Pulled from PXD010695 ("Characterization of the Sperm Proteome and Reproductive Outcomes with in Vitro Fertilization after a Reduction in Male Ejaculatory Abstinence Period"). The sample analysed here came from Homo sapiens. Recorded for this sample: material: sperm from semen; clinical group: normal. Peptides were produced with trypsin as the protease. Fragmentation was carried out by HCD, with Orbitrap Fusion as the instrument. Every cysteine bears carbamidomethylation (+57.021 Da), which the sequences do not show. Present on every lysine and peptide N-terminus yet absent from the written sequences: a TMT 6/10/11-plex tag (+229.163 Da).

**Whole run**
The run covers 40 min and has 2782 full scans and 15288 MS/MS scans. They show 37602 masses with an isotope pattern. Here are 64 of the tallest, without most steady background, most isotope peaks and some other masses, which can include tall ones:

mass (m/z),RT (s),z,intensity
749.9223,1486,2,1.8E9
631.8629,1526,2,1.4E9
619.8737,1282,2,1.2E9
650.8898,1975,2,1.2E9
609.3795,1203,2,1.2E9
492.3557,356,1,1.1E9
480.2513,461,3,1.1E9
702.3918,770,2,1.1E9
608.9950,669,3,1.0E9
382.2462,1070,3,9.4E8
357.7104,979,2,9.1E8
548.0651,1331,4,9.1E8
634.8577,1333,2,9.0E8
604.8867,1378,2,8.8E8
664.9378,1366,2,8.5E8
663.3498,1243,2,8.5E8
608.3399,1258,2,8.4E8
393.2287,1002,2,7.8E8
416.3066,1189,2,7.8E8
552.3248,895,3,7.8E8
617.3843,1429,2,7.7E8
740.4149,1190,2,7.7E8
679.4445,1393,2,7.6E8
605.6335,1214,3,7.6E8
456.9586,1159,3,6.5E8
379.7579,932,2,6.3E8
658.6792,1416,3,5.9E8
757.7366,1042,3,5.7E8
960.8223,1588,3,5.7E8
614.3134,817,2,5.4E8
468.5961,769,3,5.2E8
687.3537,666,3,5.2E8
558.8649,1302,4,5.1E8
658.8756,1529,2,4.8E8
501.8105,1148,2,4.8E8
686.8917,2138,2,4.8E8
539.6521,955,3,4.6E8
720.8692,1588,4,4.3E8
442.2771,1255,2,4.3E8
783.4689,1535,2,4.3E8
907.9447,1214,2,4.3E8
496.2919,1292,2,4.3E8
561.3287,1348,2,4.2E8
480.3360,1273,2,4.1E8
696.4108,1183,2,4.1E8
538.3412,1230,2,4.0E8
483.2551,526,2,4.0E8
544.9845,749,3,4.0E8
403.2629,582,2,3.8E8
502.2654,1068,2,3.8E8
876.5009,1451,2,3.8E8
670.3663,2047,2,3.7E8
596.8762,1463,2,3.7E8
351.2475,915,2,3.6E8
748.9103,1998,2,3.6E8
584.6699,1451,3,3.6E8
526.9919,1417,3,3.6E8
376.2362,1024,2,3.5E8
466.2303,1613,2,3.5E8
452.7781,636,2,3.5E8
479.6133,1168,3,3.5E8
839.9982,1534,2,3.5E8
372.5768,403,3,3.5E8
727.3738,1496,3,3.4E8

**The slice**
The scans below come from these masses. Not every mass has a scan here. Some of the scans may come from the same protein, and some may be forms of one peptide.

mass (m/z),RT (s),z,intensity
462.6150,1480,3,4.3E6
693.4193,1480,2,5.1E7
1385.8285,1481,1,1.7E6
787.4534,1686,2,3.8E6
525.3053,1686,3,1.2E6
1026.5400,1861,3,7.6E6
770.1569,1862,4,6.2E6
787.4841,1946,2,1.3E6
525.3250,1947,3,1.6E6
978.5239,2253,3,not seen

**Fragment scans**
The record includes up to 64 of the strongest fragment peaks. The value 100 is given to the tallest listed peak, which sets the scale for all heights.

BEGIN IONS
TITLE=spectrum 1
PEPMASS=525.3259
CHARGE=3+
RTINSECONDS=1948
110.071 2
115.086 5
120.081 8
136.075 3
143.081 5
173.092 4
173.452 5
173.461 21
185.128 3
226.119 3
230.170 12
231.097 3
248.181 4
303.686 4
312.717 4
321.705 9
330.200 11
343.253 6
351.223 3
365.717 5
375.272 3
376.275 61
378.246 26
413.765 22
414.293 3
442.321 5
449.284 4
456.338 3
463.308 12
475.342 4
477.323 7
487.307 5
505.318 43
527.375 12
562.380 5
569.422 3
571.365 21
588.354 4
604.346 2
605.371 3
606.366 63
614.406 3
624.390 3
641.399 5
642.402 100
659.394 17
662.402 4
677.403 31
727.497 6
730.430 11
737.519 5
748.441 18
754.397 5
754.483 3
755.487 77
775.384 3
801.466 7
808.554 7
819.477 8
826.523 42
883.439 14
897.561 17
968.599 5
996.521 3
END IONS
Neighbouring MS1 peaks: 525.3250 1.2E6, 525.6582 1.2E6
Best candidate: LVEALAAATEK (high)
Protein: Tudor-interacting repair regulator protein (NUDT16L1, Q9BRJ7)
Ions assigned: 115.086 -> internal AA-CO | 143.081 -> internal AA | 173.092 -> internal AT | 185.128 -> internal AL | 230.170 -> intact tag | 231.097 -> internal TE | 303.686 -> y3^2+ | 330.200 -> y4-H2O^2+ | 343.253 -> b1 | 365.717 -> y5-H2O^2+ | 376.275 -> y1 | 442.321 -> b2 | 487.307 -> y2-H2O | 505.318 -> y2 | 571.365 -> b3 | 588.354 -> y3-H2O | 606.366 -> y3 | 614.406 -> a4 | 624.390 -> b4-H2O | 642.402 -> b4 | 659.394 -> y4-H2O | 677.403 -> y4 | 730.430 -> y5-H2O | 748.441 -> y5 | 755.487 -> b5 | 801.466 -> y6-H2O | 819.477 -> y6 | 826.523 -> b6 | 897.561 -> b7 | 968.599 -> b8

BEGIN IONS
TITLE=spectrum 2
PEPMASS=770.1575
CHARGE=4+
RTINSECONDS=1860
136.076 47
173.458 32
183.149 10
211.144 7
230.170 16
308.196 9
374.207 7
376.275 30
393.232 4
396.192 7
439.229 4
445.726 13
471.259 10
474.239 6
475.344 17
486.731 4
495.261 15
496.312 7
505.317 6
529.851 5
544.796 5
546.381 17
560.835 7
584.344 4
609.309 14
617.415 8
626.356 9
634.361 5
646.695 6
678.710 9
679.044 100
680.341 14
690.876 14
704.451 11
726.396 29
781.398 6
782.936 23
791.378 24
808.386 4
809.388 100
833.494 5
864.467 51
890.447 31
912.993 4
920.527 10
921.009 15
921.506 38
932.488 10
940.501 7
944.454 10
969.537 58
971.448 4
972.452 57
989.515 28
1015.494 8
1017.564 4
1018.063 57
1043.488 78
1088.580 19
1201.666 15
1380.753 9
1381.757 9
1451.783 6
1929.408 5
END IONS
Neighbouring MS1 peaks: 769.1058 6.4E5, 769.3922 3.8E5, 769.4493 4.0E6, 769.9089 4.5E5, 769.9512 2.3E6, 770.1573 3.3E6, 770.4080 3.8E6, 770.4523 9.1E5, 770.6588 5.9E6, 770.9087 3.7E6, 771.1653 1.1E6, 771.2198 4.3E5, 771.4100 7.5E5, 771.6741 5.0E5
Best candidate: YSEAEYAPPIYIAEMEKEEK (high)
Protein: Nuclear pore membrane glycoprotein 210-like (NUP210L, Q5VU65)
Ions assigned: 136.076 -> immonium Y | 183.149 -> internal PI-CO | 211.144 -> internal PI | 230.170 -> intact tag | 308.196 -> internal PPI | 374.207 -> internal PIY | 376.275 -> y1 | 393.232 -> b1 | 471.259 -> internal PPIY | 496.312 -> y4^2+ | 505.317 -> y2 | 560.835 -> y5^2+ | 584.344 -> internal PPIYI | 609.309 -> b3 | 626.356 -> y6^2+ | 634.361 -> y3 | 646.695 -> y12^3+ | 679.044 -> y13^3+ | 680.341 -> b4 | 690.876 -> y7^2+ | 726.396 -> y8^2+ | 781.398 -> a5 | 782.936 -> y9^2+ | 791.378 -> b5-H2O | 809.388 -> b5 | 864.467 -> y10^2+ | 921.009 -> y11^2+ | 944.454 -> a6 | 969.537 -> y12^2+ | 972.452 -> b6 | 1015.494 -> a7 | 1018.063 -> y13^2+ | 1043.488 -> b7 | 1380.753 -> y7 | 1381.757 -> y7 isotope | 1451.783 -> y8

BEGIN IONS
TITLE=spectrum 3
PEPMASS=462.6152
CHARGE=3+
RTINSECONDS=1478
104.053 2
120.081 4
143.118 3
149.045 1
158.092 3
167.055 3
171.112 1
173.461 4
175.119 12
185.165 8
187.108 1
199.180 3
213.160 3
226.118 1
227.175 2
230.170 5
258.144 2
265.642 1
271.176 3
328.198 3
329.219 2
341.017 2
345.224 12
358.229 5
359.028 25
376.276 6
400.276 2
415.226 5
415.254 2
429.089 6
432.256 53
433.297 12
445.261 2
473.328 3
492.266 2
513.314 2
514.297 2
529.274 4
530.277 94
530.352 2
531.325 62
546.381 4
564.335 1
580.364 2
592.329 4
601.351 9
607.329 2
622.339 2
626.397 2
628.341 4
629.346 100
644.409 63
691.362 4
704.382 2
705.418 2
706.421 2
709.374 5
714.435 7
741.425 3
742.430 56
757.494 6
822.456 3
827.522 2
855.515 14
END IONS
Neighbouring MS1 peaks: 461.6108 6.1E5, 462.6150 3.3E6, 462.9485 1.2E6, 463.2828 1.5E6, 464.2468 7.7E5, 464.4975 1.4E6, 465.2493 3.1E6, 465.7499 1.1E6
Best candidate: QGDVILVSGIR (high)
Protein: Nuclear pore membrane glycoprotein 210-like (NUP210L, Q5VU65)
Ions assigned: 143.118 -> internal GI-CO | 158.092 -> y1-NH3 | 171.112 -> internal GI | 175.119 -> y1 | 185.165 -> internal VI-CO | 187.108 -> internal VS | 199.180 -> internal IL-CO | 213.160 -> internal VI | 227.175 -> internal IL | 230.170 -> intact tag | 258.144 -> internal SGI | 271.176 -> y2-NH3 | 328.198 -> y3-NH3 | 345.224 -> y3 | 358.229 -> b1 | 415.226 -> y4-NH3 | 415.254 -> b2 | 432.256 -> y4 | 513.314 -> y5-H2O | 514.297 -> y5-NH3 | 530.277 -> b3 | 531.325 -> y5 | 601.351 -> a4 | 626.397 -> y6-H2O | 629.346 -> b4 | 644.409 -> y6 | 714.435 -> a5 | 742.430 -> b5 | 757.494 -> y7 | 827.522 -> a6 | 855.515 -> b6

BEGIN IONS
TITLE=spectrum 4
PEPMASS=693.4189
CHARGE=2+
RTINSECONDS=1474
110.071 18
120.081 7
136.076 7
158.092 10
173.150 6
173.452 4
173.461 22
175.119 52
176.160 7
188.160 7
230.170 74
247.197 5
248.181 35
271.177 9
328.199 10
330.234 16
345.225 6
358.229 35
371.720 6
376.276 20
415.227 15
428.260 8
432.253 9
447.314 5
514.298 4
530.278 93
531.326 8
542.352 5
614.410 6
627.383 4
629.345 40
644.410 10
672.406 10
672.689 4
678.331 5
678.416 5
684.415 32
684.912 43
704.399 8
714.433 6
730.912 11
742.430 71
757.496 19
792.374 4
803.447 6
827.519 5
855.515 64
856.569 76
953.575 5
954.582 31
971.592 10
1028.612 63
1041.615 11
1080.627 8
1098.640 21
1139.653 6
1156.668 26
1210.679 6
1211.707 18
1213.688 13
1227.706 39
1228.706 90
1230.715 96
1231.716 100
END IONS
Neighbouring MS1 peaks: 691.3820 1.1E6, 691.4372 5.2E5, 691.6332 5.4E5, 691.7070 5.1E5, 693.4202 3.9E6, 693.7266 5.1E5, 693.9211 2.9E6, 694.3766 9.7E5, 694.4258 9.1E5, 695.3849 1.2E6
Same neutral mass as scan 3, in a different charge state and at about the same time. Recurring here: that scan's b5, b6, y1, y3, y4, y5, y6 and y7.
Best candidate: QGDVILVSGIR (high)
Protein: Nuclear pore membrane glycoprotein 210-like (NUP210L, Q5VU65)
Ions assigned: 158.092 -> y1-NH3 | 175.119 -> y1 | 230.170 -> intact tag | 271.177 -> y2-NH3 | 328.199 -> y3-NH3 | 330.234 -> a1 | 345.225 -> y3 | 358.229 -> b1 | 415.227 -> y4-NH3 | 432.253 -> y4 | 514.298 -> y5-NH3 | 530.278 -> b3 | 531.326 -> y5 | 627.383 -> y6-NH3 | 629.345 -> b4 | 644.410 -> y6 | 684.415 -> parent-H2O^2+ | 684.912 -> parent-NH3^2+ | 714.433 -> a5 | 742.430 -> b5 | 757.496 -> y7 | 827.519 -> a6 | 855.515 -> b6 | 856.569 -> y8 | 953.575 -> y9-H2O | 954.582 -> b7 | 971.592 -> y9 | 1028.612 -> y10 | 1041.615 -> b8 | 1080.627 -> b9-H2O | 1098.640 -> b9

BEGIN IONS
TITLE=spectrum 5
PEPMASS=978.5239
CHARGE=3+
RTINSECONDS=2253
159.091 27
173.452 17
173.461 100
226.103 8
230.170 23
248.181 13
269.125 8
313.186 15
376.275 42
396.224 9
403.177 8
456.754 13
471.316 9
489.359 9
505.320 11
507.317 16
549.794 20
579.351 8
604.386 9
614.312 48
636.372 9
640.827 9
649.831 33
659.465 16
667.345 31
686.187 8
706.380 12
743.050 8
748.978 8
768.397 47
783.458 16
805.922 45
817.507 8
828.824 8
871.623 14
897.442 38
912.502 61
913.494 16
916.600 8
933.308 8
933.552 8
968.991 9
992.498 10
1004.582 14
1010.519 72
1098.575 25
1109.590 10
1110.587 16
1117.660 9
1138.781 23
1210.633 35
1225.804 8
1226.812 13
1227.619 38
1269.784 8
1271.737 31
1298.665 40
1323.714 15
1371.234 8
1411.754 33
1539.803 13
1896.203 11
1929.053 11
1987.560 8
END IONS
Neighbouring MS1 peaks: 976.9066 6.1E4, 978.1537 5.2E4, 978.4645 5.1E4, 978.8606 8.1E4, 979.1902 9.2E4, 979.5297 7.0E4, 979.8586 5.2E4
Best candidate: IQSPQEWEAIQALTVLETCMK (high)
Protein: ADP-ribosylation factor-binding protein GGA1 (GGA1, Q9UJY5)
Ions assigned: 159.091 -> immonium W | 230.170 -> intact tag | 313.186 -> internal AIQ | 376.275 -> y1 | 471.316 -> b2 | 507.317 -> y2 | 667.345 -> y3 | 768.397 -> y4 | 783.458 -> b5 | 897.442 -> y5 | 912.502 -> b6 | 992.498 -> y6-H2O | 1010.519 -> y6 | 1098.575 -> b7 | 1109.590 -> y7 | 1210.633 -> y8 | 1227.619 -> b8 | 1298.665 -> b9 | 1323.714 -> y9 | 1411.754 -> b10 | 1539.803 -> b11

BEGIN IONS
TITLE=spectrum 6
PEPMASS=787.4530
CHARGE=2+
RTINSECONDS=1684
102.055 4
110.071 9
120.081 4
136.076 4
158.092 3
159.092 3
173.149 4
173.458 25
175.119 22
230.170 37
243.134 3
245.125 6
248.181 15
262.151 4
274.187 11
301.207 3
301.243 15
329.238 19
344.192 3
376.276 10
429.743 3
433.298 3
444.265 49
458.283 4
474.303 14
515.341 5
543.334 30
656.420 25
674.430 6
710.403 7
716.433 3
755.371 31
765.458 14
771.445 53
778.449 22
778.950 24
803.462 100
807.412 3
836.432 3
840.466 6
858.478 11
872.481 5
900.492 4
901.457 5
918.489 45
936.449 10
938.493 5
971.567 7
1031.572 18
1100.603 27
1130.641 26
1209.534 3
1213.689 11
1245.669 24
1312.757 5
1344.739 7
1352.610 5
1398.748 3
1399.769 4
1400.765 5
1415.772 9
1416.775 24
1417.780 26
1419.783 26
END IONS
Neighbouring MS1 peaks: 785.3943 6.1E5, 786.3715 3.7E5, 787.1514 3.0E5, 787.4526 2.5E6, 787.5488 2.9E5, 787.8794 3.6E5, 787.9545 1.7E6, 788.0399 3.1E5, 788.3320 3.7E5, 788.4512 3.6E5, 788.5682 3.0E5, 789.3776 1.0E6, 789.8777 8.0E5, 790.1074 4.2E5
Best candidate: VDVIN(deam)SIEIVSR (high)
Protein: Nuclear pore membrane glycoprotein 210-like (NUP210L, Q5VU65)
Ions assigned: 102.055 -> immonium E | 158.092 -> y1-NH3 | 175.119 -> y1 | 230.170 -> intact tag | 243.134 -> internal IE | 245.125 -> y2-NH3 | 262.151 -> y2 | 301.243 -> a1 | 329.238 -> b1 | 344.192 -> y3-NH3 | 444.265 -> b2 | 474.303 -> y4 | 515.341 -> a3 | 543.334 -> b3 | 656.420 -> b4 | 716.433 -> y6 | 771.445 -> b5 | 778.449 -> parent-H2O^2+ | 778.950 -> parent-H2O^2+ isotope | 803.462 -> y7 | 840.466 -> b6-H2O | 858.478 -> b6 | 901.457 -> y8-NH3 | 918.489 -> y8 | 971.567 -> b7 | 1031.572 -> y9 | 1100.603 -> b8 | 1130.641 -> y10 | 1213.689 -> b9 | 1245.669 -> y11 | 1312.757 -> b10

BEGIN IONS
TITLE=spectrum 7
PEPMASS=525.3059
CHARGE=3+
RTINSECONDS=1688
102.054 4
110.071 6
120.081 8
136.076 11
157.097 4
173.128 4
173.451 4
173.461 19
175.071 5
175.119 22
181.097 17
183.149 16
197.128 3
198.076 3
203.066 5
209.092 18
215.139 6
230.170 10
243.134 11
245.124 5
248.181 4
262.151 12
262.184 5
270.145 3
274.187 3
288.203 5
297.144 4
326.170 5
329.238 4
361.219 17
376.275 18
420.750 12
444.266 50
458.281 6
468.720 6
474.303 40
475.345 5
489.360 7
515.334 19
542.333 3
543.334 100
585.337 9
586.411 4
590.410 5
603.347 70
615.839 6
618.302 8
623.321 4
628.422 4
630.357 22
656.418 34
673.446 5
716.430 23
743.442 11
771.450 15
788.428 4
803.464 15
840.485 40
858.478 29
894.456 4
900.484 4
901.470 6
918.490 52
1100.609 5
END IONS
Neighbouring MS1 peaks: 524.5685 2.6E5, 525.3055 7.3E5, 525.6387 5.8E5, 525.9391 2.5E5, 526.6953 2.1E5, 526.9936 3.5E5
Same neutral mass as scan 6, at another charge and at about the same time. Recurring here: scan 6's b6, b8, y1, y2, y4, y6, y7 and y8.
Best candidate: VDVIN(deam)SIEIVSR (high)
Protein: Nuclear pore membrane glycoprotein 210-like (NUP210L, Q5VU65)
Ions assigned: 102.054 -> immonium E | 175.071 -> internal N(deam)S-CO | 175.119 -> y1 | 203.066 -> internal N(deam)S | 215.139 -> internal IE-CO | 230.170 -> intact tag | 243.134 -> internal IE | 245.124 -> y2-NH3 | 262.151 -> y2 | 329.238 -> b1 | 361.219 -> y3 | 444.266 -> b2 | 474.303 -> y4 | 515.334 -> a3 | 543.334 -> b3 | 585.337 -> y5-H2O | 603.347 -> y5 | 628.422 -> a4 | 656.418 -> b4 | 716.430 -> y6 | 771.450 -> b5 | 803.464 -> y7 | 858.478 -> b6 | 900.484 -> y8-H2O | 901.470 -> y8-NH3 | 918.490 -> y8 | 1100.609 -> b8

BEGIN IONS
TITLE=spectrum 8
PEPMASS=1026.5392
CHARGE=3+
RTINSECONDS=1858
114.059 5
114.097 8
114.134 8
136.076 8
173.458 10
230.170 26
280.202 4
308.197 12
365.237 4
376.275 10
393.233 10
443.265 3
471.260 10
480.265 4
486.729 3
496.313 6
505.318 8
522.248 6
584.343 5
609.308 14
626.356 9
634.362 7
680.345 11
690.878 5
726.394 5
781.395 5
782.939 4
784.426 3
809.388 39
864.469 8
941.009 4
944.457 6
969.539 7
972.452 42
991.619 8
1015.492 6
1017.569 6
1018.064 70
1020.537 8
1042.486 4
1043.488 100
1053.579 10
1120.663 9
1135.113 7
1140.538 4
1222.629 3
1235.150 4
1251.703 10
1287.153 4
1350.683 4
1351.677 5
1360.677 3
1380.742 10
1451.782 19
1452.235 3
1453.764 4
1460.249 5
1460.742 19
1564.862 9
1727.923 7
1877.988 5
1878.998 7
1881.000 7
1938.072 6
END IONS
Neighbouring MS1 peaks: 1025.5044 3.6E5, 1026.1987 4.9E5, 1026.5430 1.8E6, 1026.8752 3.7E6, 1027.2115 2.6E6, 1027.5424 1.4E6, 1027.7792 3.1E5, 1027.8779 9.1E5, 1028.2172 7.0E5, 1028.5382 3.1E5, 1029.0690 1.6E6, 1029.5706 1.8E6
The same neutral mass as scan 2, at another charge and at about the same time. Recurring here: that scan's y7, y7^2+, y8, y8^2+, y9^2+, y10^2+, y12^2+ and y13^2+.
Best candidate: YSEAEYAPPIYIAEMEKEEK (high)
Protein: Nuclear pore membrane glycoprotein 210-like (NUP210L, Q5VU65)
Ions assigned: 136.076 -> immonium Y | 230.170 -> intact tag | 308.197 -> internal PPI | 365.237 -> a1 | 376.275 -> y1 | 393.233 -> b1 | 471.260 -> internal PPIY | 480.265 -> b2 | 496.313 -> y4^2+ | 505.318 -> y2 | 584.343 -> internal PPIYI | 609.308 -> b3 | 626.356 -> y6^2+ | 634.362 -> y3 | 680.345 -> b4 | 690.878 -> y7^2+ | 726.394 -> y8^2+ | 781.395 -> a5 | 782.939 -> y9^2+ | 809.388 -> b5 | 864.469 -> y10^2+ | 944.457 -> a6 | 969.539 -> y12^2+ | 972.452 -> b6 | 991.619 -> y4 | 1015.492 -> a7 | 1018.064 -> y13^2+ | 1020.537 -> parent-H2O^3+ | 1043.488 -> b7 | 1053.579 -> y14^2+ | 1120.663 -> y5 | 1135.113 -> y15^2+ | 1140.538 -> b8 | 1222.629 -> b17^2+ | 1235.150 -> y17^2+ | 1251.703 -> y6 | 1287.153 -> b18^2+ | 1350.683 -> b10 | 1351.677 -> b19^2+ | 1380.742 -> y7 | 1451.782 -> y8 | 1564.862 -> y9 | 1727.923 -> y10 | 1938.072 -> y12

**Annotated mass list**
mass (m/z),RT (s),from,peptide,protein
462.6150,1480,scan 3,QGDVILVSGIR,NUP210L
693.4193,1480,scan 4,QGDVILVSGIR,NUP210L
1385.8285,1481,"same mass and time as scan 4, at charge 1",QGDVILVSGIR,NUP210L
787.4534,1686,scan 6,VDVIN(deam)SIEIVSR,NUP210L
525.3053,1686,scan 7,VDVIN(deam)SIEIVSR,NUP210L
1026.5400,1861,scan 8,YSEAEYAPPIYIAEMEKEEK,NUP210L
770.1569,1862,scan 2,YSEAEYAPPIYIAEMEKEEK,NUP210L
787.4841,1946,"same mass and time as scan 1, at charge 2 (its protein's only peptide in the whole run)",LVEALAAATEK,NUDT16L1 (rests on one peptide)
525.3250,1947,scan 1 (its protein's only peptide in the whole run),LVEALAAATEK,NUDT16L1 (rests on one peptide)
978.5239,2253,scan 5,IQSPQEWEAIQALTVLETCMK,GGA1

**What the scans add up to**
- Scans 2, 3, 4, 6, 7 and 8: 3 peptides of Nuclear pore membrane glycoprotein 210-like (NUP210L, Q5VU65). These scans cover residues 125-136 and 193-223 of its 1888 residues.